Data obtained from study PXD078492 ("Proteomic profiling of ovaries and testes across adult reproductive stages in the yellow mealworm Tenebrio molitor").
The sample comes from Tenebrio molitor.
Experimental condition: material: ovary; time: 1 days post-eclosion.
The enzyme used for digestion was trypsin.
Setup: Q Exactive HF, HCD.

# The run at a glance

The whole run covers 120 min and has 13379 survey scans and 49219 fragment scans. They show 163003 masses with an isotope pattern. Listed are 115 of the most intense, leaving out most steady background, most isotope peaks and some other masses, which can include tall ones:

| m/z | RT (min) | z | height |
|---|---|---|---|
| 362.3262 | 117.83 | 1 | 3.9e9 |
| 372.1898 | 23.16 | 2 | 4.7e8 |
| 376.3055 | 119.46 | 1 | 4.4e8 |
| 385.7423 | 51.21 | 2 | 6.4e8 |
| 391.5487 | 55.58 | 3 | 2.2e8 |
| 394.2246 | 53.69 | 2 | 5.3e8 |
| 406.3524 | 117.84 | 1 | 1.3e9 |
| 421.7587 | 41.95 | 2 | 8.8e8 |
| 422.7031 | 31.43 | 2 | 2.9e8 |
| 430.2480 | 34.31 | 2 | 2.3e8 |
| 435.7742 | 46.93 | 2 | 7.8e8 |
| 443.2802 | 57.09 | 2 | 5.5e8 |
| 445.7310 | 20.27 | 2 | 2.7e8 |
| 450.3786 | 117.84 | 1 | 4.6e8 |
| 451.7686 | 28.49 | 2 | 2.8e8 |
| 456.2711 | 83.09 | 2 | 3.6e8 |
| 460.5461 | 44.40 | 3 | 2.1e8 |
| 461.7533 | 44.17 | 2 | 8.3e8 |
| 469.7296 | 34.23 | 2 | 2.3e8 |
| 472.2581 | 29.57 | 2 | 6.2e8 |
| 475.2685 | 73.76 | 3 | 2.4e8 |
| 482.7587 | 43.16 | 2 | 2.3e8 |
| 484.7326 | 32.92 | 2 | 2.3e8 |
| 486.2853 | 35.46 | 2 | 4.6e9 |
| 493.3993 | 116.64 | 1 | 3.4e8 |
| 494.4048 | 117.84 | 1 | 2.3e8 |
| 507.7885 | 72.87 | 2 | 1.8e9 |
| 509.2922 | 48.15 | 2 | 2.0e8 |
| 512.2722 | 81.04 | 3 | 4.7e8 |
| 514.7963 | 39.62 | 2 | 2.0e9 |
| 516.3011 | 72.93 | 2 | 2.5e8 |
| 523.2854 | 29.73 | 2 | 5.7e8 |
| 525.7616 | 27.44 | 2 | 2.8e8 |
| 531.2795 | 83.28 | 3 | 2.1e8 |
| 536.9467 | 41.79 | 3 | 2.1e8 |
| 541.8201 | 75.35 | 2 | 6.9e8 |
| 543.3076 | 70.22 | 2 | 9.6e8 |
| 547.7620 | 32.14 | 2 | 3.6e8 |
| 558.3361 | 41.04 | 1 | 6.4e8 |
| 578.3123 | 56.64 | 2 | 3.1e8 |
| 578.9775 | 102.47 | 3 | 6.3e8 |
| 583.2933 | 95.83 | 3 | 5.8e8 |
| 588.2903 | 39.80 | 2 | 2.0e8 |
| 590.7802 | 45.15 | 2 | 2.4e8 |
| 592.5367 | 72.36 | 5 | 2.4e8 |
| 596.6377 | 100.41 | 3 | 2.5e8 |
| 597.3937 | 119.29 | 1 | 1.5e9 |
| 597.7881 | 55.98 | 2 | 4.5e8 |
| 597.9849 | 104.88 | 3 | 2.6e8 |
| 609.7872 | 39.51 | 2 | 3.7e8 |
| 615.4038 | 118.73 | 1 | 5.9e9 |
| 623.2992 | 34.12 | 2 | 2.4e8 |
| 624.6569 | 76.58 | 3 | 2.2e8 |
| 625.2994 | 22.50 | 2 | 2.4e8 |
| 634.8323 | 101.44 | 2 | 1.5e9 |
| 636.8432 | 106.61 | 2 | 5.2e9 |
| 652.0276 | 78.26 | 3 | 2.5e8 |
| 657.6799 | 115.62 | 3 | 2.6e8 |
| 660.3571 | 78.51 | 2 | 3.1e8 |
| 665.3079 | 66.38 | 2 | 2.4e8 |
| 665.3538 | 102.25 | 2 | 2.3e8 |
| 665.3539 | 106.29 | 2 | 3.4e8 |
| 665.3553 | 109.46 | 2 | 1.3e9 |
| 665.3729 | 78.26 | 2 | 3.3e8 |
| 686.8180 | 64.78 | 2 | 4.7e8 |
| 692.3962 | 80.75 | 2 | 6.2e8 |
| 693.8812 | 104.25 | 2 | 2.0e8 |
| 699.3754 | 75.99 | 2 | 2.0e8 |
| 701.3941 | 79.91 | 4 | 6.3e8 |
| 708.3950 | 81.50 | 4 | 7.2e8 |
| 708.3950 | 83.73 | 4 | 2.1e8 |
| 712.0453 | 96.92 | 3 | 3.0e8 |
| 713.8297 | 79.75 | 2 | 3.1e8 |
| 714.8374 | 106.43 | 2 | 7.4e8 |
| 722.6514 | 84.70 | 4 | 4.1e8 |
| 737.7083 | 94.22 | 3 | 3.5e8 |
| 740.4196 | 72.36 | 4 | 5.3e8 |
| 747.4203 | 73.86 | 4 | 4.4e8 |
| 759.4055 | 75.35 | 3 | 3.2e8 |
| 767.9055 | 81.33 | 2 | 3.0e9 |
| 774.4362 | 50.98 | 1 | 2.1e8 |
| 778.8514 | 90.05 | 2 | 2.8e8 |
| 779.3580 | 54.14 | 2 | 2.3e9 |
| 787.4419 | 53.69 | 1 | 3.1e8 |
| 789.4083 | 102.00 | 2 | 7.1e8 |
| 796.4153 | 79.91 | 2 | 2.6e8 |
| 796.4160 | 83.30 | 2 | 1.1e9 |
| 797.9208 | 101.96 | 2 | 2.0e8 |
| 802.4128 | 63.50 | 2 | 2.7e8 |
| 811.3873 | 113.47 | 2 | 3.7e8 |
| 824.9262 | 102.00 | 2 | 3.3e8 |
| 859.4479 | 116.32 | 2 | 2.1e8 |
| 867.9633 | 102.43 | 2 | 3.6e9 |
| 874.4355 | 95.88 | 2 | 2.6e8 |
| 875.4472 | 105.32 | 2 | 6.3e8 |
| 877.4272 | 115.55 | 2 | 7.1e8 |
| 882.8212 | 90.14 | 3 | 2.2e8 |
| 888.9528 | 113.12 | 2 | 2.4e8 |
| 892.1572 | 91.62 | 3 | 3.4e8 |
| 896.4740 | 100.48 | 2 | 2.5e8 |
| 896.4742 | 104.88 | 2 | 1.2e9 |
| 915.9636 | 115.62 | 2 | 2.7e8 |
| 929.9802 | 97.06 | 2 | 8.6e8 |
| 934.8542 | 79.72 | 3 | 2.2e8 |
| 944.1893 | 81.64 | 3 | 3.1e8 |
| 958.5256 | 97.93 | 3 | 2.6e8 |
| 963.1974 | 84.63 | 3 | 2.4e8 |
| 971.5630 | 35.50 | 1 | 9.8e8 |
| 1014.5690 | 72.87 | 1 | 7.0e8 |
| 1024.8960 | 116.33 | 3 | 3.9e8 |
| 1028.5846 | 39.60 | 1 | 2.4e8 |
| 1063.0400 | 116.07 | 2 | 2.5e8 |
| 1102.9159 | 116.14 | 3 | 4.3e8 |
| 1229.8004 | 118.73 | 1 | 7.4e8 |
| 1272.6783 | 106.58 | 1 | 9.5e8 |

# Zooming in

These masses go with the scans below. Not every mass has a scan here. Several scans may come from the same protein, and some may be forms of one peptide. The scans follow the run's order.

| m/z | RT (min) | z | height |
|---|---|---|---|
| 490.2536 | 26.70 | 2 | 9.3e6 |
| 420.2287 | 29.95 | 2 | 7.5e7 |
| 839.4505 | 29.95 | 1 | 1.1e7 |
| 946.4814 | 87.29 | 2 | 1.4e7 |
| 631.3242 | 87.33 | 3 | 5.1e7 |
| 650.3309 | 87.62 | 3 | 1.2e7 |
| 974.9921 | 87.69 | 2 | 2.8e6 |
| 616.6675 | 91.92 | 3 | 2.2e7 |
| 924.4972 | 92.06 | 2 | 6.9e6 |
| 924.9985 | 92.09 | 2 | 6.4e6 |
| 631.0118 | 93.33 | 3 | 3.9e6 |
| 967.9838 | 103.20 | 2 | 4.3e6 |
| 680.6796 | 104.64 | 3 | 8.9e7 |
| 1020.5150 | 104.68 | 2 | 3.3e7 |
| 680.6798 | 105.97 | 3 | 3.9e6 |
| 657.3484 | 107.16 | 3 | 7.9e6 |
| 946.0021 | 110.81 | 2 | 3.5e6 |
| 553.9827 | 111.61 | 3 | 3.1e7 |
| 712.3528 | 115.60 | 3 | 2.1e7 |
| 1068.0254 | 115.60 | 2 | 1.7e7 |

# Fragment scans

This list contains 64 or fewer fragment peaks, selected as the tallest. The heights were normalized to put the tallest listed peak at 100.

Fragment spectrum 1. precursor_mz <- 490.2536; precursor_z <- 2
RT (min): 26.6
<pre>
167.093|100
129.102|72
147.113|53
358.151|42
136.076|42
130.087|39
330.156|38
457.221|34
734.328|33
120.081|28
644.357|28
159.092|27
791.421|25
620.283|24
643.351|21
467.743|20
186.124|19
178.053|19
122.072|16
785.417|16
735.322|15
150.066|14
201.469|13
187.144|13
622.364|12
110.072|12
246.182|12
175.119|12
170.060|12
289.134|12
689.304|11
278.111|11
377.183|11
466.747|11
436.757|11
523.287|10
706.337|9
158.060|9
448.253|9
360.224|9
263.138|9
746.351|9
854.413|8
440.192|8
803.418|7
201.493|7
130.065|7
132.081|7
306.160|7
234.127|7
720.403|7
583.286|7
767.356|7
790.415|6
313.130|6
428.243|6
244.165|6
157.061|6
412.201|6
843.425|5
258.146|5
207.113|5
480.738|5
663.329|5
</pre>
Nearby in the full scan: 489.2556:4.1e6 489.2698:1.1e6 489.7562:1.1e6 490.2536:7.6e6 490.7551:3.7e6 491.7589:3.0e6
Assigned peaks: 147.113 (y1), 246.182 (y2), 360.224 (y3), 523.287 (y4), 622.364 (y5), 785.417 (y6), 358.151 (b2), 457.221 (b3), 620.283 (b4), 734.328 (b5), 129.102 (y1-H2O), 130.087 (y1-NH3), 167.093 (a1), 330.156 (a2), 263.138 (int YV), 278.111 (int YN), 377.183 (int VYN), 110.072 (immonium H), 136.076 (immonium Y)
Plausible peptides:
  H[+57.0215]YVYNVK (0.55)
  [+57.0215]-HYVYNVK (0.35)

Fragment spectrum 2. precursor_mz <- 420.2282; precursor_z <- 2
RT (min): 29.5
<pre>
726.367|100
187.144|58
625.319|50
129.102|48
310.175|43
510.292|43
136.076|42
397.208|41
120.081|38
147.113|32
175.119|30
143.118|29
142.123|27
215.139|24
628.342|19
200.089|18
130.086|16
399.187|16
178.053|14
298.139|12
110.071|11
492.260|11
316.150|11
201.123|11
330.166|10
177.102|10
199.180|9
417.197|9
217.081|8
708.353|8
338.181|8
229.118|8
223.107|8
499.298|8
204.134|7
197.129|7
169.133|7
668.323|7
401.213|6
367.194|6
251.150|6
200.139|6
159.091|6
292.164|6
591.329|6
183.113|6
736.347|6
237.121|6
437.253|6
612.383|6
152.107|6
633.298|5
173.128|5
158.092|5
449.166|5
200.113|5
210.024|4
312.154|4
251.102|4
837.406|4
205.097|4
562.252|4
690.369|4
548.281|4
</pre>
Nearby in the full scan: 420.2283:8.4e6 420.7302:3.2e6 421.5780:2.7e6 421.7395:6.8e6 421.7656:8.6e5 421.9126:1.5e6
Assigned peaks: 147.113 (y1), 310.175 (y2), 397.208 (y3), 510.292 (y4), 625.319 (y5), 726.367 (y6), 215.139 (b2), 330.166 (b3), 129.102 (y1-H2O), 130.086 (y1-NH3), 292.164 (y2-H2O), 708.353 (y6-H2O), 197.129 (b2-H2O), 312.154 (b3-H2O), 187.144 (a2), 173.128 (int LS-CO), 183.113 (int LS-H2O), 201.123 (int LS), 217.081 (int TD), 223.107 (int SY-CO), 229.118 (int DL), 251.102 (int SY), 298.139 (int DLS-H2O), 316.150 (int DLS), 417.197 (int TDLS), 136.076 (immonium Y)
Plausible peptides:
  ITDLSYK (0.99)

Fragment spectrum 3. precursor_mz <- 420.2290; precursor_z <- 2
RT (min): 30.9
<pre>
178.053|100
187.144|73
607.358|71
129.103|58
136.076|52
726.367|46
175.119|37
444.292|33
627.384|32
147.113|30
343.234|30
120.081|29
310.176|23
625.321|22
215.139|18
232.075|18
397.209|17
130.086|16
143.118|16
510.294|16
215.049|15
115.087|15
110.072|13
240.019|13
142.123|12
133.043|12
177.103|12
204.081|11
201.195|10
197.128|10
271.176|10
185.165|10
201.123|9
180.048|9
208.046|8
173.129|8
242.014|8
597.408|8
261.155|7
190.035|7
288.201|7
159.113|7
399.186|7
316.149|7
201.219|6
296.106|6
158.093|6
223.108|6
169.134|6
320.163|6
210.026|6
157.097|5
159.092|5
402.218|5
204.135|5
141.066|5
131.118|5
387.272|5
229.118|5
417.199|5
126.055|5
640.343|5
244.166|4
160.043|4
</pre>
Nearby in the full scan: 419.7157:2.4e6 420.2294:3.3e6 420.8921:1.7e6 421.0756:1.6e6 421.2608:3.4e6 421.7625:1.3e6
Same precursor as scan 2. Shared peaks include scan 2's b2, y1, y2, y3, y4, y5 and y6.
Assigned peaks: 147.113 (y1), 310.176 (y2), 397.209 (y3), 510.294 (y4), 625.321 (y5), 726.367 (y6), 215.139 (b2), 129.103 (y1-H2O), 130.086 (y1-NH3), 197.128 (b2-H2O), 187.144 (a2), 316.149 (int DLS), 417.199 (int TDLS), 136.076 (immonium Y)
Plausible peptides:
  ITDLSYK (0.99)

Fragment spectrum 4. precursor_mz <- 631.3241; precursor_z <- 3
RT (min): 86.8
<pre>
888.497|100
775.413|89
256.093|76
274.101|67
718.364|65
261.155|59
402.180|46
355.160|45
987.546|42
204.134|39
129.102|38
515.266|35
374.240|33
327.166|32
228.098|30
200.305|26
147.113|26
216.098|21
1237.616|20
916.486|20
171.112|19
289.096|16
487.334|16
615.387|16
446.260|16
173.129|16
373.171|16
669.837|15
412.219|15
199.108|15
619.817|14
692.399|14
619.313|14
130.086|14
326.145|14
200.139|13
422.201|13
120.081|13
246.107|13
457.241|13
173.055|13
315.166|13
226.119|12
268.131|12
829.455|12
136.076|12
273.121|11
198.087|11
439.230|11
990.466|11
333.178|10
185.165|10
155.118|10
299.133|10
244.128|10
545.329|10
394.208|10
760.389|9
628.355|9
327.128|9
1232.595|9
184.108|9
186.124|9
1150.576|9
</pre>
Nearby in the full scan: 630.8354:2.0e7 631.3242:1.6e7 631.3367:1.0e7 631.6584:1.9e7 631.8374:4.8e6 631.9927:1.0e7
Assigned peaks: 147.113 (y1), 204.134 (y2), 333.178 (y3), 446.260 (y4), 545.329 (y5), 692.399 (y6), 829.455 (y7), 916.486 (y8), 1150.576 (y10), 1237.616 (y11), 619.313 (y11²⁺), 669.837 (y12²⁺), 718.364 (y13²⁺), 457.241 (b5), 129.102 (y1-H2O), 130.086 (y1-NH3), 186.124 (y2-H2O), 315.166 (y3-H2O), 326.145 (b4-H2O), 327.128 (b4-NH3), 439.230 (b5-H2O), 273.121 (int GTN), 120.081 (immonium F), 136.076 (immonium Y), 619.817 (y11²⁺ M+1)
Plausible peptides:
  AGTNLPTSYASHFVLEGK (0.99)

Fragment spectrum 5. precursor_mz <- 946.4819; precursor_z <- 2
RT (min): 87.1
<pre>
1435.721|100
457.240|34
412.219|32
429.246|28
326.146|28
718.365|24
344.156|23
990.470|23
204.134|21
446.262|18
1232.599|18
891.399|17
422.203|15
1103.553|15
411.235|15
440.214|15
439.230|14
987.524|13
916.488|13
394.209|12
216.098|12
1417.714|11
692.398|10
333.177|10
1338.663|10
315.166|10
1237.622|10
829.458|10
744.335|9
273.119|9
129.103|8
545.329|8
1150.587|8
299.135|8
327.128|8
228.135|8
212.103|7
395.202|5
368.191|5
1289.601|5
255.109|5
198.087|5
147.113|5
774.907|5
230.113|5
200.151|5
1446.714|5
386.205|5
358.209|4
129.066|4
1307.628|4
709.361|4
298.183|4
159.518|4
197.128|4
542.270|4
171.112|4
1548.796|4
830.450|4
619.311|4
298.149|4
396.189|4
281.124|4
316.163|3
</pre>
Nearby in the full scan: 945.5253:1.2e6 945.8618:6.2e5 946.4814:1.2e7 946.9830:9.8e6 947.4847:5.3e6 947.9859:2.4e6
The same neutral mass as scan 4, in a different charge state and at about the same time. Recurring here: that scan's y5, y6, y7, y8, y10, y11, y11²⁺ and y13²⁺.
Assigned peaks: 147.113 (y1), 204.134 (y2), 333.177 (y3), 446.262 (y4), 545.329 (y5), 692.398 (y6), 829.458 (y7), 916.488 (y8), 987.524 (y9), 1150.587 (y10), 1237.622 (y11), 619.311 (y11²⁺), 1338.663 (y12), 1435.721 (y13), 718.365 (y13²⁺), 1548.796 (y14), 774.907 (y14²⁺), 129.066 (b2), 230.113 (b3), 344.156 (b4), 457.240 (b5), 129.103 (y1-H2O), 315.166 (y3-H2O), 1417.714 (y13-H2O), 709.361 (y13-H2O²⁺), 212.103 (b3-H2O), 326.146 (b4-H2O), 327.128 (b4-NH3), 439.230 (b5-H2O), 440.214 (b5-NH3), 316.163 (a4), 429.246 (a5), 198.087 (int TN-H2O), 216.098 (int TN), 228.135 (int NL), 255.109 (int GTN-H2O), 273.119 (int GTN), 386.205 (int GTNL)
Plausible peptides:
  AGTNLPTSYASHFVLEGK (0.99)

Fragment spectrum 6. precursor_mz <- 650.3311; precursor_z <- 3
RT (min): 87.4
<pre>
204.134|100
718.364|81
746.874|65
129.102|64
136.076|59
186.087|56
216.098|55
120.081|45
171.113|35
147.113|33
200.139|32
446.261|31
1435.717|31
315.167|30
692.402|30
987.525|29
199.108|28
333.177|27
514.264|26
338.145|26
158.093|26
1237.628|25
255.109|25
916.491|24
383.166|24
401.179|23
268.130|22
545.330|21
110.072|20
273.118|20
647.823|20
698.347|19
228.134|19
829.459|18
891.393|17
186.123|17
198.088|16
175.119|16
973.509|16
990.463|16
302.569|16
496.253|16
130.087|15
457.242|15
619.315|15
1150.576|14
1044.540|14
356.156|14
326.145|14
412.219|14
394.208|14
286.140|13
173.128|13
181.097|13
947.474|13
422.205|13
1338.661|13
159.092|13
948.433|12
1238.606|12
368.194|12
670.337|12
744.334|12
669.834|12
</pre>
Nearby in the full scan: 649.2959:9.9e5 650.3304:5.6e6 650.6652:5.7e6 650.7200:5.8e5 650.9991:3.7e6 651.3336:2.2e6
Compared with scan 4, the neutral mass is about 57.02 Da heavier. The peaks in common include scan 4's y5, y6, y7, y8, y11, y11²⁺, y12²⁺ and y13²⁺. Moved by the same mass: that scan's b5 to 514.264.
Assigned peaks: 147.113 (y1), 204.134 (y2), 333.177 (y3), 446.261 (y4), 545.330 (y5), 692.402 (y6), 829.459 (y7), 916.491 (y8), 987.525 (y9), 1237.628 (y11), 619.315 (y11²⁺), 1338.661 (y12), 669.834 (y12²⁺), 1435.717 (y13), 718.364 (y13²⁺), 186.087 (b2), 401.179 (b4), 514.264 (b5), 129.102 (y1-H2O), 130.087 (y1-NH3), 186.123 (y2-H2O), 315.167 (y3-H2O), 383.166 (b4-H2O), 496.253 (b5-H2O), 158.093 (a2), 171.113 (int PT-CO), 181.097 (int PT-H2O), 198.088 (int TN-H2O), 199.108 (int PT), 200.139 (int NL-CO), 216.098 (int TN), 228.134 (int NL), 255.109 (int GTN-H2O), 268.130 (int PTS-H2O), 273.118 (int GTN), 286.140 (int PTS), 110.072 (immonium H), 120.081 (immonium F), 136.076 (immonium Y), 670.337 (y12²⁺ M+1)
Plausible peptides:
  [+57.0215]-AGTNLPTSYASHFVLEGK (0.70)

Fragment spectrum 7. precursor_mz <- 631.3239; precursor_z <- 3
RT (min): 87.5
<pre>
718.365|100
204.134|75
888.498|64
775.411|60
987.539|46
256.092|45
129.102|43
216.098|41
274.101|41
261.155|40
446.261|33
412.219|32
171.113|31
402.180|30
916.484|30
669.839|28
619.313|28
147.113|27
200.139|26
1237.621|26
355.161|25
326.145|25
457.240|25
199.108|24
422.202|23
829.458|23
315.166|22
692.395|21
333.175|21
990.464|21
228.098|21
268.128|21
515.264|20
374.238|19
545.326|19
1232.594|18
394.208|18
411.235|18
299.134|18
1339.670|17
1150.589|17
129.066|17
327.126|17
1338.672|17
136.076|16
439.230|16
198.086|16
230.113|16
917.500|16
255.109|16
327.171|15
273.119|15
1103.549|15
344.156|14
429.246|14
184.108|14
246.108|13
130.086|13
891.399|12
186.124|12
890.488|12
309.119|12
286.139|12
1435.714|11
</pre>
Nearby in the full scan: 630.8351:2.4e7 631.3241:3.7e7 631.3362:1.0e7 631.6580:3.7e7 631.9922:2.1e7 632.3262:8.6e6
The same precursor as scan 4. The peaks in common include that scan's y6, y7, y8, y10, y11, y11²⁺, y12²⁺ and y13²⁺.
Assigned peaks: 147.113 (y1), 204.134 (y2), 333.175 (y3), 446.261 (y4), 545.326 (y5), 692.395 (y6), 829.458 (y7), 916.484 (y8), 1150.589 (y10), 1237.621 (y11), 619.313 (y11²⁺), 1338.672 (y12), 669.839 (y12²⁺), 1435.714 (y13), 718.365 (y13²⁺), 129.066 (b2), 230.113 (b3), 344.156 (b4), 457.240 (b5), 129.102 (y1-H2O), 130.086 (y1-NH3), 186.124 (y2-H2O), 315.166 (y3-H2O), 326.145 (b4-H2O), 327.126 (b4-NH3), 439.230 (b5-H2O), 429.246 (a5), 171.113 (int PT-CO), 198.086 (int TN-H2O), 199.108 (int PT), 216.098 (int TN), 255.109 (int GTN-H2O), 268.128 (int PTS-H2O), 273.119 (int GTN), 286.139 (int PTS), 136.076 (immonium Y), 1339.670 (y12 M+1)
Plausible peptides:
  AGTNLPTSYASHFVLEGK (0.99)

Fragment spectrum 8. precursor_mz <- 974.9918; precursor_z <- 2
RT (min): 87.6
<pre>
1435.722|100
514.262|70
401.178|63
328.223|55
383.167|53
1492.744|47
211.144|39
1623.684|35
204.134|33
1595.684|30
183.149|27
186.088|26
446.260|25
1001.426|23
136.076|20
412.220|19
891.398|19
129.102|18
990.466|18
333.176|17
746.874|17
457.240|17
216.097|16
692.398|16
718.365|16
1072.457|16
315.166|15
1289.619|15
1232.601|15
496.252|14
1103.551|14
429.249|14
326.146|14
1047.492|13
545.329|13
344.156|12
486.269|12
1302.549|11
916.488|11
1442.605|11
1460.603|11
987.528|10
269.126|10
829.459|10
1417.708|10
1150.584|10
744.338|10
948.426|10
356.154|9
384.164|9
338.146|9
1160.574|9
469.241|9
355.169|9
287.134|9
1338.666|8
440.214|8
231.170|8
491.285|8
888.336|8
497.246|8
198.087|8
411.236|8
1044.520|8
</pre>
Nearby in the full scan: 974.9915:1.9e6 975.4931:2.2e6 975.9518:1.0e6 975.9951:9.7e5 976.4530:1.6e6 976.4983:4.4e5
Compared with scan 4, this peptide measures about 57.02 Da heavier. The peaks in common include that scan's y3, y4, y5, y6, y7, y8, y10 and y13²⁺. Shifted by that mass: that scan's b5 to 514.262.
Assigned peaks: 204.134 (y2), 333.176 (y3), 446.260 (y4), 545.329 (y5), 692.398 (y6), 829.459 (y7), 916.488 (y8), 987.528 (y9), 1150.584 (y10), 1338.666 (y12), 1435.722 (y13), 718.365 (y13²⁺), 186.088 (b2), 287.134 (b3), 401.178 (b4), 514.262 (b5), 129.102 (y1-H2O), 315.166 (y3-H2O), 1417.708 (y13-H2O), 269.126 (b3-H2O), 383.167 (b4-H2O), 496.252 (b5-H2O), 486.269 (a5), 183.149 (int LP-CO), 198.087 (int TN-H2O), 211.144 (int LP), 216.097 (int TN), 136.076 (immonium Y)
Plausible peptides:
  [+57.0215]-AGTNLPTSYASHFVLEGK (0.75)

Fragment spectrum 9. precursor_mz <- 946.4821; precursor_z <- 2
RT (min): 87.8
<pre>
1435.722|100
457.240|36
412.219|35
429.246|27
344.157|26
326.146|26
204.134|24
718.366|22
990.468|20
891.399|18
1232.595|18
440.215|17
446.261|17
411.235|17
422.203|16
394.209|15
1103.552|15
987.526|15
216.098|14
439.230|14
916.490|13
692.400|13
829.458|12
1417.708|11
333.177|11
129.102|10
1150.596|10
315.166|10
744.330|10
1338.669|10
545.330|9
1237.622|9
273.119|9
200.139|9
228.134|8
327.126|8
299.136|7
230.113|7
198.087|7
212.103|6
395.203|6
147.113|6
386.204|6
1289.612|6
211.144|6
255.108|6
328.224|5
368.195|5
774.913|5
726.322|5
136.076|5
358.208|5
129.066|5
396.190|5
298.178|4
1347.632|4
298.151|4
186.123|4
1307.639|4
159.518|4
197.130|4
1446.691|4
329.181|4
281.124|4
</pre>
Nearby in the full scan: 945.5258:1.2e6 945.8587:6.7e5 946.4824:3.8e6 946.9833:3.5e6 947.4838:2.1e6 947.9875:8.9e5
Same neutral mass as scan 7, at another charge and at about the same time. The peaks in common include that scan's y6, y7, y8, y10, y11, y12, y13 and y13²⁺.
Assigned peaks: 147.113 (y1), 204.134 (y2), 333.177 (y3), 446.261 (y4), 545.330 (y5), 692.400 (y6), 829.458 (y7), 916.490 (y8), 987.526 (y9), 1150.596 (y10), 1237.622 (y11), 1338.669 (y12), 1435.722 (y13), 718.366 (y13²⁺), 774.913 (y14²⁺), 129.066 (b2), 230.113 (b3), 344.157 (b4), 457.240 (b5), 1347.632 (b13), 1446.691 (b14), 129.102 (y1-H2O), 186.123 (y2-H2O), 315.166 (y3-H2O), 1417.708 (y13-H2O), 212.103 (b3-H2O), 326.146 (b4-H2O), 439.230 (b5-H2O), 440.215 (b5-NH3), 429.246 (a5), 198.087 (int TN-H2O), 200.139 (int NL-CO), 211.144 (int LP), 216.098 (int TN), 228.134 (int NL), 255.108 (int GTN-H2O), 273.119 (int GTN), 329.181 (int TNL), 386.204 (int GTNL), 136.076 (immonium Y)
Plausible peptides:
  AGTNLPTSYASHFVLEGK (0.99)

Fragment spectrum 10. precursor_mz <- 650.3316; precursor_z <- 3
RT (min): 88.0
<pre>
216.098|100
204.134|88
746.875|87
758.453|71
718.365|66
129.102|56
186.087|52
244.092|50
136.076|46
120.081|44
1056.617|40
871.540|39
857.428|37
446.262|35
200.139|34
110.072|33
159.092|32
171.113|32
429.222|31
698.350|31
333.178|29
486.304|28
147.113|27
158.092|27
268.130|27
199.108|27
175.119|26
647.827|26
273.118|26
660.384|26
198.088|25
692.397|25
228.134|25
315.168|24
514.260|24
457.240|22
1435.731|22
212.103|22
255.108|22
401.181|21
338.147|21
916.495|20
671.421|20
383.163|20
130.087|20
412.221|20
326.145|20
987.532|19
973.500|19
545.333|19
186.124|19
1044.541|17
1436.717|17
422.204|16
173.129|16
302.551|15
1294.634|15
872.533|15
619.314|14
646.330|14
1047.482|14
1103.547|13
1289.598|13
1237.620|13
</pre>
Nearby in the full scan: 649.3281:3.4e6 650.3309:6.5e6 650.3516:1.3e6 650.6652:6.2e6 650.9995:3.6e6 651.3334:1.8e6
Against scan 4, the neutral mass is about 57.02 Da heavier. Shared peaks include scan 4's y3, y4, y5, y6, y8, y11, y11²⁺ and y13²⁺. Moved by the same mass: that scan's b5 to 514.260.
Assigned peaks: 147.113 (y1), 204.134 (y2), 333.178 (y3), 446.262 (y4), 545.333 (y5), 692.397 (y6), 916.495 (y8), 987.532 (y9), 1237.620 (y11), 619.314 (y11²⁺), 1435.731 (y13), 718.365 (y13²⁺), 186.087 (b2), 401.181 (b4), 514.260 (b5), 129.102 (y1-H2O), 130.087 (y1-NH3), 186.124 (y2-H2O), 315.168 (y3-H2O), 383.163 (b4-H2O), 158.092 (a2), 255.108 (int GTN-H2O), 273.118 (int GTN), 110.072 (immonium H), 120.081 (immonium F), 136.076 (immonium Y)
Plausible peptides:
  [+57.0215]-AGTNLPTSYASHFVLEGK (0.65)

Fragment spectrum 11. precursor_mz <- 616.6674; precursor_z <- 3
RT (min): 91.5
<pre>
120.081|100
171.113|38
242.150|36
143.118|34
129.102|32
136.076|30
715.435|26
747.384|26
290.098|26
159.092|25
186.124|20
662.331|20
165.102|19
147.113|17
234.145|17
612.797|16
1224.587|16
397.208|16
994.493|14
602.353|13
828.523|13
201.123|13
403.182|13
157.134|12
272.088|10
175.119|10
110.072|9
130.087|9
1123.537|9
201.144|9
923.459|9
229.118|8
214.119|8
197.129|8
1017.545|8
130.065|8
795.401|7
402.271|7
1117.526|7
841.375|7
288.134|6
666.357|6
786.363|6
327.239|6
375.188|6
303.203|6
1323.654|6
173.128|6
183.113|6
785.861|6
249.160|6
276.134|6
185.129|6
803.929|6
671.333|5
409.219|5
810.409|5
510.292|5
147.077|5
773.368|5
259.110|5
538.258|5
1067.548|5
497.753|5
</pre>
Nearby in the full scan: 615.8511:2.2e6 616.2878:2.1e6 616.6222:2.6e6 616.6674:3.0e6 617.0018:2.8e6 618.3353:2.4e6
Assigned peaks: 175.119 (y1), 409.219 (y3), 538.258 (y4), 666.357 (y5), 795.401 (y6), 923.459 (y7), 994.493 (y8), 497.753 (y8²⁺), 1123.537 (y9), 1224.587 (y10), 612.797 (y10²⁺), 1323.654 (y11), 662.331 (y11²⁺), 747.384 (y13²⁺), 803.929 (y14²⁺), 171.113 (b2), 242.150 (b3), 143.118 (a2), 157.134 (int LA-CO), 173.128 (int VT-CO), 183.113 (int VT-H2O), 185.129 (int LA), 201.123 (int VT), 120.081 (immonium F)
Plausible peptides:
  GLAIGIVTEAQEKEFSR (0.99)
Likely also present: FQDDSWEKNWIYSK (3+), giving 147.113 (y1), 234.145 (y2), 276.134 (b2), 397.208 (y3), 510.292 (y4), 810.409 (y6), 1067.548 (y8)

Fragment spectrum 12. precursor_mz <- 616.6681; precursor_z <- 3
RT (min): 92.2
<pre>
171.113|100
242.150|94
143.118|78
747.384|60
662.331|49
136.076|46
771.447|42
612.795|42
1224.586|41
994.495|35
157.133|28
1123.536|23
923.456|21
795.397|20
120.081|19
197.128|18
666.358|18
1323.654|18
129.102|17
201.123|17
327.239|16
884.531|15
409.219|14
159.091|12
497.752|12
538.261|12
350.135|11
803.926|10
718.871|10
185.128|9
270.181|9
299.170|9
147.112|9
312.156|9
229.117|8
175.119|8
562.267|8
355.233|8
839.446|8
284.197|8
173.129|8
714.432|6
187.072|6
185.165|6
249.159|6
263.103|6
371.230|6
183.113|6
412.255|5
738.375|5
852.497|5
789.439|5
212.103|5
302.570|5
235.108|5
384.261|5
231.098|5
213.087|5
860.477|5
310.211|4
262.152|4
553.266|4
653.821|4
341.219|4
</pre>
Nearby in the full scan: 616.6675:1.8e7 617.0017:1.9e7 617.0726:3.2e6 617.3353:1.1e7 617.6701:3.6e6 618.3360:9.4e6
The same precursor as scan 11. Shared peaks include scan 11's y8²⁺, y9, y10, y10²⁺, y11, y11²⁺, y13²⁺ and y14²⁺.
Assigned peaks: 175.119 (y1), 262.152 (y2), 409.219 (y3), 538.261 (y4), 666.358 (y5), 795.397 (y6), 923.456 (y7), 994.495 (y8), 497.752 (y8²⁺), 1123.536 (y9), 562.267 (y9²⁺), 1224.586 (y10), 612.795 (y10²⁺), 1323.654 (y11), 662.331 (y11²⁺), 718.871 (y12²⁺), 747.384 (y13²⁺), 803.926 (y14²⁺), 839.446 (y15²⁺), 171.113 (b2), 242.150 (b3), 355.233 (b4), 412.255 (b5), 553.266 (y9-H2O²⁺), 653.821 (y11-NH3²⁺), 738.375 (y13-H2O²⁺), 143.118 (a2), 327.239 (a4), 384.261 (a5), 157.133 (int LA-CO), 173.129 (int VT-CO), 183.113 (int VT-H2O), 185.128 (int LA), 201.123 (int VT), 213.087 (int TE-H2O), 231.098 (int TE), 235.108 (int FS), 270.181 (int GIV), 284.197 (int IGI), 371.230 (int GIVT), 120.081 (immonium F)
Plausible peptides:
  GLAIGIVTEAQEKEFSR (0.99)

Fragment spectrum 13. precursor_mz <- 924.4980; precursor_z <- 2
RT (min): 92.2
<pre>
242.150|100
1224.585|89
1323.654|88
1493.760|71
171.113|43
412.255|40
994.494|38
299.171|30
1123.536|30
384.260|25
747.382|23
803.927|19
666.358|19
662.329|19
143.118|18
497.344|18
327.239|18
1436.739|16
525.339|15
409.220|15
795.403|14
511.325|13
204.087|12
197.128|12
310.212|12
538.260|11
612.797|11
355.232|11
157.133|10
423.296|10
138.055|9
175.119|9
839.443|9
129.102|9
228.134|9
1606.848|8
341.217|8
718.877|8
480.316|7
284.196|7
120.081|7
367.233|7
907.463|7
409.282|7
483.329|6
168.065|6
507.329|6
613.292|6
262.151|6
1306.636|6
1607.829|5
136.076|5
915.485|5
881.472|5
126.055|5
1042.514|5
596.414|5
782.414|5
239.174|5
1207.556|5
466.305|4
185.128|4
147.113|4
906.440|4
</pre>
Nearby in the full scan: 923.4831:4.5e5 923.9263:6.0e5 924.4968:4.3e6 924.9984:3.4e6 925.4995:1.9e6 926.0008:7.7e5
The same neutral mass as scan 12, in a different charge state and at about the same time. Shared peaks include that scan's y10, y10²⁺, y11, y11²⁺, y12²⁺, y13²⁺, y14²⁺ and y15²⁺.
Assigned peaks: 175.119 (y1), 262.151 (y2), 409.220 (y3), 538.260 (y4), 666.358 (y5), 795.403 (y6), 994.494 (y8), 1123.536 (y9), 1224.585 (y10), 612.797 (y10²⁺), 1323.654 (y11), 662.329 (y11²⁺), 1436.739 (y12), 718.877 (y12²⁺), 1493.760 (y13), 747.382 (y13²⁺), 1606.848 (y14), 803.927 (y14²⁺), 839.443 (y15²⁺), 171.113 (b2), 242.150 (b3), 355.232 (b4), 412.255 (b5), 525.339 (b6), 1207.556 (y10-NH3), 1306.636 (y11-NH3), 507.329 (b6-H2O), 143.118 (a2), 327.239 (a4), 384.260 (a5), 497.344 (a6), 915.485 (precursor-H2O²⁺), 157.133 (int LA-CO), 185.128 (int LA), 284.196 (int IGI), 120.081 (immonium F)
Plausible peptides:
  GLAIGIVTEAQEKEFSR (0.99)

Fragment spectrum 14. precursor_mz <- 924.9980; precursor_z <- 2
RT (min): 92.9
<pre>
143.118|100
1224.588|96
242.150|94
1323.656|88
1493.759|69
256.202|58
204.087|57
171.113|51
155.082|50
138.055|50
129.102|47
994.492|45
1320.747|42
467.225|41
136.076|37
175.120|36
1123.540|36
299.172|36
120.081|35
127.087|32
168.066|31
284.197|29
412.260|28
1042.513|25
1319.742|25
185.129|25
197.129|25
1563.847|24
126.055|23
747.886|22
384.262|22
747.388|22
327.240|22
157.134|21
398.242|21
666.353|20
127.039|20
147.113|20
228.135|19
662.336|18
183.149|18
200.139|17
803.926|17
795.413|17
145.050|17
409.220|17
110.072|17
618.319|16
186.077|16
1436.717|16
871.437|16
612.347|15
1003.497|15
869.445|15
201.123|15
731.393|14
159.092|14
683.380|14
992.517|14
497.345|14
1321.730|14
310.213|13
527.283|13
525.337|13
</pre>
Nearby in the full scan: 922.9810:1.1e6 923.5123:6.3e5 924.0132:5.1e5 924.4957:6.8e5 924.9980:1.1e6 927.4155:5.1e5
Assigned peaks: 175.120 (y1), 409.220 (y3), 666.353 (y5), 795.413 (y6), 994.492 (y8), 1123.540 (y9), 1224.588 (y10), 1323.656 (y11), 662.336 (y11²⁺), 1436.717 (y12), 1493.759 (y13), 747.388 (y13²⁺), 803.926 (y14²⁺), 171.113 (b2), 242.150 (b3), 412.260 (b5), 525.337 (b6), 143.118 (a2), 384.262 (a5), 497.345 (a6), 157.134 (int LA-CO), 185.129 (int LA), 201.123 (int VT), 284.197 (int IGI), 120.081 (immonium F), 747.886 (y13²⁺ M+1)
Plausible peptides:
  GLAIGIVTEAQEKEFSR picked at isotope +1 (0.99)

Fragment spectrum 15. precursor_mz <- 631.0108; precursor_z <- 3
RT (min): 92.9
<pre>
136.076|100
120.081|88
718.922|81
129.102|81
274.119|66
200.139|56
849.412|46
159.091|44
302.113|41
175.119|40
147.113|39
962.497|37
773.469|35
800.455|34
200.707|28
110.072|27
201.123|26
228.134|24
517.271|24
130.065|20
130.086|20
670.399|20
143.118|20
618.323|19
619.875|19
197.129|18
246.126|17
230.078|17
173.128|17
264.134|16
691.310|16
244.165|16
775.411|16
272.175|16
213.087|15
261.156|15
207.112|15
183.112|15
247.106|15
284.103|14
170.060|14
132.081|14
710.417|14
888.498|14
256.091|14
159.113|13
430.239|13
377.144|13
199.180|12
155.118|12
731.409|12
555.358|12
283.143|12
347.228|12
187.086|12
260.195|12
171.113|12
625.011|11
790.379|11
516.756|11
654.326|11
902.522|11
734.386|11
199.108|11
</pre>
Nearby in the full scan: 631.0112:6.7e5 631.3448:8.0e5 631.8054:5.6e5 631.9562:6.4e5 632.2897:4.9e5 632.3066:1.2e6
Assigned peaks: nothing assigned
Plausible peptides: unidentified

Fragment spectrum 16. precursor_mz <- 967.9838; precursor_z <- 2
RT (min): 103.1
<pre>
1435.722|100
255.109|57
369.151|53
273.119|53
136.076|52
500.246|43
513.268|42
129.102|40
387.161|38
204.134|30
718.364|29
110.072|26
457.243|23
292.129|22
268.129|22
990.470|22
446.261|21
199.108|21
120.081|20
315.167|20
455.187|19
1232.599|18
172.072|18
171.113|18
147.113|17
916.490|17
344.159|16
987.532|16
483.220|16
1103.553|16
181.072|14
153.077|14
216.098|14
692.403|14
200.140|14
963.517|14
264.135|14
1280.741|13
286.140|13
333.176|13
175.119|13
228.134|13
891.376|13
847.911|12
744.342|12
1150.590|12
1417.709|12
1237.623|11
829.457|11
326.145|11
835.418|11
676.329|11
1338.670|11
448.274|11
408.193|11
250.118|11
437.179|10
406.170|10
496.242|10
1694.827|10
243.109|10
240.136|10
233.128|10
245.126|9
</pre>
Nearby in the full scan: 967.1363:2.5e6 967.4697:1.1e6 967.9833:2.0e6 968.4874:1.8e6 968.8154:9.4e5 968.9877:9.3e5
Relative to scan 4, this peptide measures about 43.00 Da heavier. Shared peaks include that scan's y3, y4, y6, y7, y8, y10, y11 and y13²⁺. Moved by the same mass: that scan's b5 to 500.246.
Assigned peaks: 147.113 (y1), 204.134 (y2), 333.176 (y3), 446.261 (y4), 692.403 (y6), 829.457 (y7), 916.490 (y8), 987.532 (y9), 1150.590 (y10), 1237.623 (y11), 1338.670 (y12), 1435.722 (y13), 718.364 (y13²⁺), 172.072 (b2), 273.119 (b3), 387.161 (b4), 500.246 (b5), 129.102 (y1-H2O), 315.167 (y3-H2O), 1417.709 (y13-H2O), 255.109 (b3-H2O), 369.151 (b4-H2O), 483.220 (b5-NH3), 245.126 (a3), 171.113 (int PT-CO), 199.108 (int PT), 200.140 (int NL-CO), 216.098 (int TN), 228.134 (int NL), 268.129 (int PTS-H2O), 286.140 (int PTS), 110.072 (immonium H), 120.081 (immonium F), 136.076 (immonium Y)
Plausible peptides:
  [+43.0058]-AGTNLPTSYASHFVLEGK (0.90)

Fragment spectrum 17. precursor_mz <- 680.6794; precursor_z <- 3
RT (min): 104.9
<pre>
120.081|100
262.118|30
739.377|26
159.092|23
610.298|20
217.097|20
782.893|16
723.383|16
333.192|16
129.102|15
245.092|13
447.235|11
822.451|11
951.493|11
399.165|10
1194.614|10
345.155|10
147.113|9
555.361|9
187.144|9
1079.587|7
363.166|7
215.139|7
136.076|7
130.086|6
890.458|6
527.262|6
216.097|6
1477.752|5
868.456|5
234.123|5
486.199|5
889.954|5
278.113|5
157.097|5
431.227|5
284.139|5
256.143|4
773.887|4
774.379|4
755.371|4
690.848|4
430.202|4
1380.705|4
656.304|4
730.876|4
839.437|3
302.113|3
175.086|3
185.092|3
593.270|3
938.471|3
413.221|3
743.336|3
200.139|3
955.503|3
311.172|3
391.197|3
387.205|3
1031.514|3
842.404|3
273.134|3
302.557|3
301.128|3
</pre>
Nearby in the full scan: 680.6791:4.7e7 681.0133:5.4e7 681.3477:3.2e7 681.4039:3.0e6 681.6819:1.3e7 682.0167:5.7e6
Assigned peaks: 147.113 (y1), 333.192 (y2), 447.235 (y3), 610.298 (y4), 723.383 (y5), 822.451 (y6), 951.493 (y7), 1079.587 (y8), 1194.614 (y9), 1380.705 (y10), 690.848 (y10²⁺), 1477.752 (y11), 739.377 (y11²⁺), 782.893 (y12²⁺), 839.437 (y13²⁺), 889.954 (y14²⁺), 262.118 (b2), 363.166 (b3), 129.102 (y1-H2O), 130.086 (y1-NH3), 593.270 (y4-NH3), 773.887 (y12-H2O²⁺), 774.379 (y12-NH3²⁺), 245.092 (b2-NH3), 345.155 (b3-H2O), 234.123 (a2), 157.097 (int SP-CO), 185.092 (int SP), 187.144 (int TL-CO), 215.139 (int TL), 216.097 (int NT), 256.143 (int PW-CO), 273.134 (int NW-CO), 278.113 (int YN), 284.139 (int PW), 301.128 (int NW), 302.113 (int WD), 391.197 (int IYN), 399.165 (int PWD), 486.199 (int SPWD), 527.262 (int PWDK), 656.304 (int PWDKE), 755.371 (int PWDKEV), 120.081 (immonium F), 136.076 (immonium Y), 159.092 (immonium W), 890.458 (y14²⁺ M+1)
Plausible peptides:
  FNTLSPWDKEVIYNWK (0.99)

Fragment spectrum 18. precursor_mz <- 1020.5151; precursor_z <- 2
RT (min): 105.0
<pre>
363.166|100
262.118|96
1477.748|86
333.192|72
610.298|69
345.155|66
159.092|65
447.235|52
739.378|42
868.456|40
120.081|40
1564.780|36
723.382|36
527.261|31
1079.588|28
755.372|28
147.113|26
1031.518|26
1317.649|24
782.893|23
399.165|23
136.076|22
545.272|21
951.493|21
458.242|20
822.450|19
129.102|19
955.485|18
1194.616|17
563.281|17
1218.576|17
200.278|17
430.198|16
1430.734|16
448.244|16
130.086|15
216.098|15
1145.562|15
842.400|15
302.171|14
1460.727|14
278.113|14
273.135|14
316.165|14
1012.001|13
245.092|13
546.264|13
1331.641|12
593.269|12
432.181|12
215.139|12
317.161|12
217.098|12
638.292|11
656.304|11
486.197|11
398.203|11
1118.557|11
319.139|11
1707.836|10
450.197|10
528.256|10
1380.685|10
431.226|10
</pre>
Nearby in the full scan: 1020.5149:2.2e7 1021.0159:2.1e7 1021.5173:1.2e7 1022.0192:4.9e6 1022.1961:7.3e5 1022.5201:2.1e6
The same neutral mass as scan 17, at another charge and at about the same time. Recurring here: scan 17's y6, y7, y8, y9, y10, y11, y11²⁺ and y12²⁺.
Assigned peaks: 147.113 (y1), 333.192 (y2), 447.235 (y3), 610.298 (y4), 723.382 (y5), 822.450 (y6), 951.493 (y7), 1079.588 (y8), 1194.616 (y9), 1380.685 (y10), 1477.748 (y11), 739.378 (y11²⁺), 1564.780 (y12), 782.893 (y12²⁺), 262.118 (b2), 363.166 (b3), 563.281 (b5), 545.272 (b9²⁺), 1218.576 (b10), 1317.649 (b11), 1430.734 (b12), 1707.836 (b14), 129.102 (y1-H2O), 130.086 (y1-NH3), 316.165 (y2-NH3), 593.269 (y4-NH3), 1460.727 (y11-NH3), 245.092 (b2-NH3), 345.155 (b3-H2O), 458.242 (b4-H2O), 1012.001 (precursor-NH3²⁺), 215.139 (int TL), 216.098 (int NT), 278.113 (int YN), 302.171 (int TLS), 399.165 (int PWD), 486.197 (int SPWD), 527.261 (int PWDK), 656.304 (int PWDKE), 755.372 (int PWDKEV), 120.081 (immonium F), 136.076 (immonium Y), 159.092 (immonium W)
Plausible peptides:
  FNTLSPWDKEVIYNWK (0.99)

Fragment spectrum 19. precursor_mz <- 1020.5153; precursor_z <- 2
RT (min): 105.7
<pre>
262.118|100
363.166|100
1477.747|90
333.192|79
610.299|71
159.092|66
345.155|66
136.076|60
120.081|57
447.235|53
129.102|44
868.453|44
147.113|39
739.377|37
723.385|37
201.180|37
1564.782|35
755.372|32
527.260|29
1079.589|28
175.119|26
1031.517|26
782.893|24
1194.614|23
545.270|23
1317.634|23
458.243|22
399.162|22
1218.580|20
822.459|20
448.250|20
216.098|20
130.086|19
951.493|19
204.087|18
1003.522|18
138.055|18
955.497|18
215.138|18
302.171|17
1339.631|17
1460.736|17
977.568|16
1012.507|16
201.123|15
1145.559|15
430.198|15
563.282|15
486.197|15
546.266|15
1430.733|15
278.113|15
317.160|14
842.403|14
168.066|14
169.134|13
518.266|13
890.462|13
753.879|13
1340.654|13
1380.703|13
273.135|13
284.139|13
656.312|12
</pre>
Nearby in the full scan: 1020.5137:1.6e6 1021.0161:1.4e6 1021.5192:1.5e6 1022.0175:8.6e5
Same neutral mass as scan 17, in a different charge state. The peaks in common include scan 17's y5, y7, y8, y9, y10, y11, y11²⁺ and y12²⁺.
Assigned peaks: 147.113 (y1), 333.192 (y2), 447.235 (y3), 610.299 (y4), 723.385 (y5), 951.493 (y7), 1079.589 (y8), 1194.614 (y9), 1380.703 (y10), 1477.747 (y11), 739.377 (y11²⁺), 1564.782 (y12), 782.893 (y12²⁺), 262.118 (b2), 363.166 (b3), 563.282 (b5), 545.270 (b9²⁺), 1218.580 (b10), 1430.733 (b12), 129.102 (y1-H2O), 130.086 (y1-NH3), 345.155 (b3-H2O), 458.243 (b4-H2O), 201.123 (int LS), 215.138 (int TL), 216.098 (int NT), 278.113 (int YN), 284.139 (int PW), 302.171 (int TLS), 486.197 (int SPWD), 527.260 (int PWDK), 755.372 (int PWDKEV), 120.081 (immonium F), 136.076 (immonium Y), 159.092 (immonium W)
Plausible peptides:
  FNTLSPWDKEVIYNWK (0.99)

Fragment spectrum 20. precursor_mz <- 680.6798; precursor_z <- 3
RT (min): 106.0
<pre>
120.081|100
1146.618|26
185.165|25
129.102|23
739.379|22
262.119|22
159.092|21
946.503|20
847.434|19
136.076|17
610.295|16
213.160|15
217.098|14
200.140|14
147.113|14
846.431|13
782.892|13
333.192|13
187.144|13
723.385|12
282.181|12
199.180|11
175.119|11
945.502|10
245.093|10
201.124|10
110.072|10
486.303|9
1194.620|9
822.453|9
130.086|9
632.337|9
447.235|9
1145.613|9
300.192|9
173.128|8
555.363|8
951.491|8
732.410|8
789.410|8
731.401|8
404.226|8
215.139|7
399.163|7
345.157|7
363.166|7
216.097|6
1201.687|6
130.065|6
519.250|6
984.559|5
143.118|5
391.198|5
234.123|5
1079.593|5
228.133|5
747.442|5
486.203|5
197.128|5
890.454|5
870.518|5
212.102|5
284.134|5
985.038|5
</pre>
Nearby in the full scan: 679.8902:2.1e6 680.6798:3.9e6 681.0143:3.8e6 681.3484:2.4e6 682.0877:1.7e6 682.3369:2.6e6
Same precursor as scan 17. Shared peaks include that scan's y4, y5, y6, y7, y8, y9, y11²⁺ and y12²⁺.
Assigned peaks: 147.113 (y1), 333.192 (y2), 447.235 (y3), 610.295 (y4), 723.385 (y5), 822.453 (y6), 951.491 (y7), 1079.593 (y8), 1194.620 (y9), 739.379 (y11²⁺), 782.892 (y12²⁺), 262.119 (b2), 363.166 (b3), 129.102 (y1-H2O), 130.086 (y1-NH3), 245.093 (b2-NH3), 345.157 (b3-H2O), 234.123 (a2), 173.128 (int LS-CO), 185.165 (int VI-CO), 187.144 (int TL-CO), 197.128 (int TL-H2O), 201.124 (int LS), 213.160 (int VI), 215.139 (int TL), 216.097 (int NT), 391.198 (int IYN), 399.163 (int PWD), 120.081 (immonium F), 136.076 (immonium Y), 159.092 (immonium W)
Plausible peptides:
  FNTLSPWDKEVIYNWK (0.99)

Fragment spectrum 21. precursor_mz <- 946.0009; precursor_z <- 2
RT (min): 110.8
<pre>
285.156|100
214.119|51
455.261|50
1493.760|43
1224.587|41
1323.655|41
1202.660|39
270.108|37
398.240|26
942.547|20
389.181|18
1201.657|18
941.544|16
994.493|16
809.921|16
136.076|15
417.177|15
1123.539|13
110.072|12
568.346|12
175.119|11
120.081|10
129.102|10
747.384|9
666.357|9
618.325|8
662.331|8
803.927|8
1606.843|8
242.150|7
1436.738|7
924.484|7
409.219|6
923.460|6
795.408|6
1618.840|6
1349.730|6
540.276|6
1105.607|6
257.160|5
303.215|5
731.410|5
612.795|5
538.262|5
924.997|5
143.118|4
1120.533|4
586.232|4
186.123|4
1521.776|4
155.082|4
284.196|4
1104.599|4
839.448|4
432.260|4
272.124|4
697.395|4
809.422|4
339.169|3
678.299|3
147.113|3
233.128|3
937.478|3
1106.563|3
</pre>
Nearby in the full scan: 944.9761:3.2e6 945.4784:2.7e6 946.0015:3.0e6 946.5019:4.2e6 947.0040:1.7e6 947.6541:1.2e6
Compared with scan 12, this peptide measures about 43.00 Da heavier. The peaks in common include that scan's y9, y10, y10²⁺, y11, y11²⁺, y13²⁺, y14²⁺ and y15²⁺. Moved by the same mass: scan 12's b2 to 214.119, b3 to 285.156, b4 to 398.240, b5 to 455.261.
Assigned peaks: 175.119 (y1), 409.219 (y3), 538.262 (y4), 666.357 (y5), 795.408 (y6), 923.460 (y7), 994.493 (y8), 1123.539 (y9), 1224.587 (y10), 612.795 (y10²⁺), 1323.655 (y11), 662.331 (y11²⁺), 1436.738 (y12), 1493.760 (y13), 747.384 (y13²⁺), 1606.843 (y14), 803.927 (y14²⁺), 839.448 (y15²⁺), 214.119 (b2), 285.156 (b3), 398.240 (b4), 455.261 (b5), 568.346 (b6), 186.123 (a2), 257.160 (a3), 937.478 (precursor-NH3²⁺), 242.150 (int AIG), 284.196 (int IGI), 120.081 (immonium F)
Plausible peptides:
  [+43.0058]-GLAIGIVTEAQEKEFSR (0.85)

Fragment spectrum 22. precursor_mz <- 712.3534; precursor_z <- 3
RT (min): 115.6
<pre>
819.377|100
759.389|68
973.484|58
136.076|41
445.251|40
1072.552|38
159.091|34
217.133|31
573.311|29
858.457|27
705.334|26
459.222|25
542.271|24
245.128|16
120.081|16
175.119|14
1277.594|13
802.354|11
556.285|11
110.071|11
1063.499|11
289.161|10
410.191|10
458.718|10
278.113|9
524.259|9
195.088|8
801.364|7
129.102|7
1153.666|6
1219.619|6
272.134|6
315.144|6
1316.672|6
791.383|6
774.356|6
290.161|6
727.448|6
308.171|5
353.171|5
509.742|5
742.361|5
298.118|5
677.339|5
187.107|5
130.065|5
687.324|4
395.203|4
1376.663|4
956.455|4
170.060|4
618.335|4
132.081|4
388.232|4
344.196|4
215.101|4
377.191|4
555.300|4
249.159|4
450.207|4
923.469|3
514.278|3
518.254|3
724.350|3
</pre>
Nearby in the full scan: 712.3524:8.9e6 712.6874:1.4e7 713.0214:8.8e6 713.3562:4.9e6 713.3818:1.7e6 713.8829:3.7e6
Assigned peaks: 175.119 (y1), 289.161 (y2), 388.232 (y3), 445.251 (y4), 573.311 (y5), 759.389 (y6), 858.457 (y7), 973.484 (y8), 1072.552 (y9), 1219.619 (y10), 1316.672 (y11), 195.088 (b2), 308.171 (b3), 395.203 (b4), 542.271 (b5), 705.334 (b6), 353.171 (b6²⁺), 819.377 (b7), 410.191 (b7²⁺), 458.718 (b8²⁺), 1063.499 (b9), 1277.594 (b11), 1376.663 (b12), 272.134 (y2-NH3), 556.285 (y5-NH3), 742.361 (y6-NH3), 956.455 (y8-NH3), 290.161 (b3-H2O), 377.191 (b4-H2O), 524.259 (b5-H2O), 687.324 (b6-H2O), 801.364 (b7-H2O), 802.354 (b7-NH3), 450.207 (b8-NH3²⁺), 514.278 (a5), 677.339 (a6), 791.383 (a7), 187.107 (int VD-CO), 215.101 (int VD), 217.133 (int PF-CO), 245.128 (int PF), 278.113 (int YN), 315.144 (int WQ), 344.196 (int PFV), 459.222 (int PFVD), 110.071 (immonium H), 120.081 (immonium F), 136.076 (immonium Y), 159.091 (immonium W)
Plausible peptides:
  HGLSFYNPFVDVWQGVNR (0.99)

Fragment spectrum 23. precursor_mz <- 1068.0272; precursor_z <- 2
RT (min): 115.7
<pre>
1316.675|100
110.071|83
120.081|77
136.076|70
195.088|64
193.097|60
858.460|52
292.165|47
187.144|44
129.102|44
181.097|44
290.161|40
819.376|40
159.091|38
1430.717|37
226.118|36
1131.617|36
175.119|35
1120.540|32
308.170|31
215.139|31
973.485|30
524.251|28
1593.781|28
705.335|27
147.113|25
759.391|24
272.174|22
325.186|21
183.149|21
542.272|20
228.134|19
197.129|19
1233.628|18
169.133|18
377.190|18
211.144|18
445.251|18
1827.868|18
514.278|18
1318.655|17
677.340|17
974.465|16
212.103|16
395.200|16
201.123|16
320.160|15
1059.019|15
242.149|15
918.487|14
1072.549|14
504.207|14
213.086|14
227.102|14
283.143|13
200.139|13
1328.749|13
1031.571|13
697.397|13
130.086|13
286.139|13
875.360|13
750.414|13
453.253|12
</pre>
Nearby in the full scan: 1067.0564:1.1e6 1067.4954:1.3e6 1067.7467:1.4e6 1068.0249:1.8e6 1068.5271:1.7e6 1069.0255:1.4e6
Same neutral mass as scan 22, in a different charge state and at about the same time. Recurring here: that scan's b7, y1, y4, y6, y7, y8, y9 and y11.
Assigned peaks: 175.119 (y1), 445.251 (y4), 759.391 (y6), 858.460 (y7), 973.485 (y8), 1072.549 (y9), 1316.675 (y11), 1430.717 (y12), 1593.781 (y13), 1827.868 (y15), 195.088 (b2), 308.170 (b3), 395.200 (b4), 542.272 (b5), 705.335 (b6), 819.376 (b7), 290.161 (b3-H2O), 377.190 (b4-H2O), 514.278 (a5), 677.340 (a6), 1059.019 (precursor-H2O²⁺), 201.123 (int LS), 212.103 (int NP), 110.071 (immonium H), 120.081 (immonium F), 136.076 (immonium Y), 159.091 (immonium W)
Plausible peptides:
  HGLSFYNPFVDVWQGVNR (0.99)

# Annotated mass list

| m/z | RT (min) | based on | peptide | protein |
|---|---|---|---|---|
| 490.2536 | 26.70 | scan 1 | H[+57.0215]YVYNVK (site uncertain) | Vitellogenin domain-containing protein (A0A8J6H863) |
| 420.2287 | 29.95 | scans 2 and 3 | ITDLSYK | Vitellogenin domain-containing protein (A0A8J6H863) |
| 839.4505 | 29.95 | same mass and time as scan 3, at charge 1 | ITDLSYK | Vitellogenin domain-containing protein (A0A8J6H863) |
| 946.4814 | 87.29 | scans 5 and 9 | AGTNLPTSYASHFVLEGK | Vitellogenin domain-containing protein (A0A8J6H863) |
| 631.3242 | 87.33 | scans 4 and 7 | AGTNLPTSYASHFVLEGK | Vitellogenin domain-containing protein (A0A8J6H863) |
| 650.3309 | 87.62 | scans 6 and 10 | [+57.0215]-AGTNLPTSYASHFVLEGK (uncertain) | Vitellogenin domain-containing protein (A0A8J6H863), if the peptide is right |
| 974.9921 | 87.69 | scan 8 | [+57.0215]-AGTNLPTSYASHFVLEGK (uncertain) | Vitellogenin domain-containing protein (A0A8J6H863), if the peptide is right |
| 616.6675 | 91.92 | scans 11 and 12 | GLAIGIVTEAQEKEFSR | a variant or close relative of Vitellogenin domain-containing protein (A0A8J6H863) |
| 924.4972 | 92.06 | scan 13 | GLAIGIVTEAQEKEFSR | a variant or close relative of Vitellogenin domain-containing protein (A0A8J6H863) |
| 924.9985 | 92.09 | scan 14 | GLAIGIVTEAQEKEFSR picked at isotope +1 | a variant or close relative of Vitellogenin domain-containing protein (A0A8J6H863) |
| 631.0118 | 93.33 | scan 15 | unassigned | - |
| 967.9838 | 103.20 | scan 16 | [+43.0058]-AGTNLPTSYASHFVLEGK | Vitellogenin domain-containing protein (A0A8J6H863) |
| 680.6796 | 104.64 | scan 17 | FNTLSPWDKEVIYNWK | Vitellogenin domain-containing protein (A0A8J6H863) |
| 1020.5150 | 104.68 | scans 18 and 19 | FNTLSPWDKEVIYNWK | Vitellogenin domain-containing protein (A0A8J6H863) |
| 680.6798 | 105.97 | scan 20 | FNTLSPWDKEVIYNWK | Vitellogenin domain-containing protein (A0A8J6H863) |
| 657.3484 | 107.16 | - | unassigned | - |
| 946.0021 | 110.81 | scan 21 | [+43.0058]-GLAIGIVTEAQEKEFSR | a variant or close relative of Vitellogenin domain-containing protein (A0A8J6H863) |
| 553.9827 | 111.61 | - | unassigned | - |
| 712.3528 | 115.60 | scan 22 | HGLSFYNPFVDVWQGVNR | a variant or close relative of Vitellogenin domain-containing protein (A0A8J6H863) |
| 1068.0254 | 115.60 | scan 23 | HGLSFYNPFVDVWQGVNR | a variant or close relative of Vitellogenin domain-containing protein (A0A8J6H863) |

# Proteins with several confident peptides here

- Scans 1, 2, 3, 4, 5, 7, 9, 11, 12, 13, 14, 16, 17, 18, 19, 20, 21, 22 and 23: 6 peptides of Vitellogenin domain-containing protein (GEV33_012923, A0A8J6H863) or of its close relatives. Scans 6, 8 and 10 may belong here too.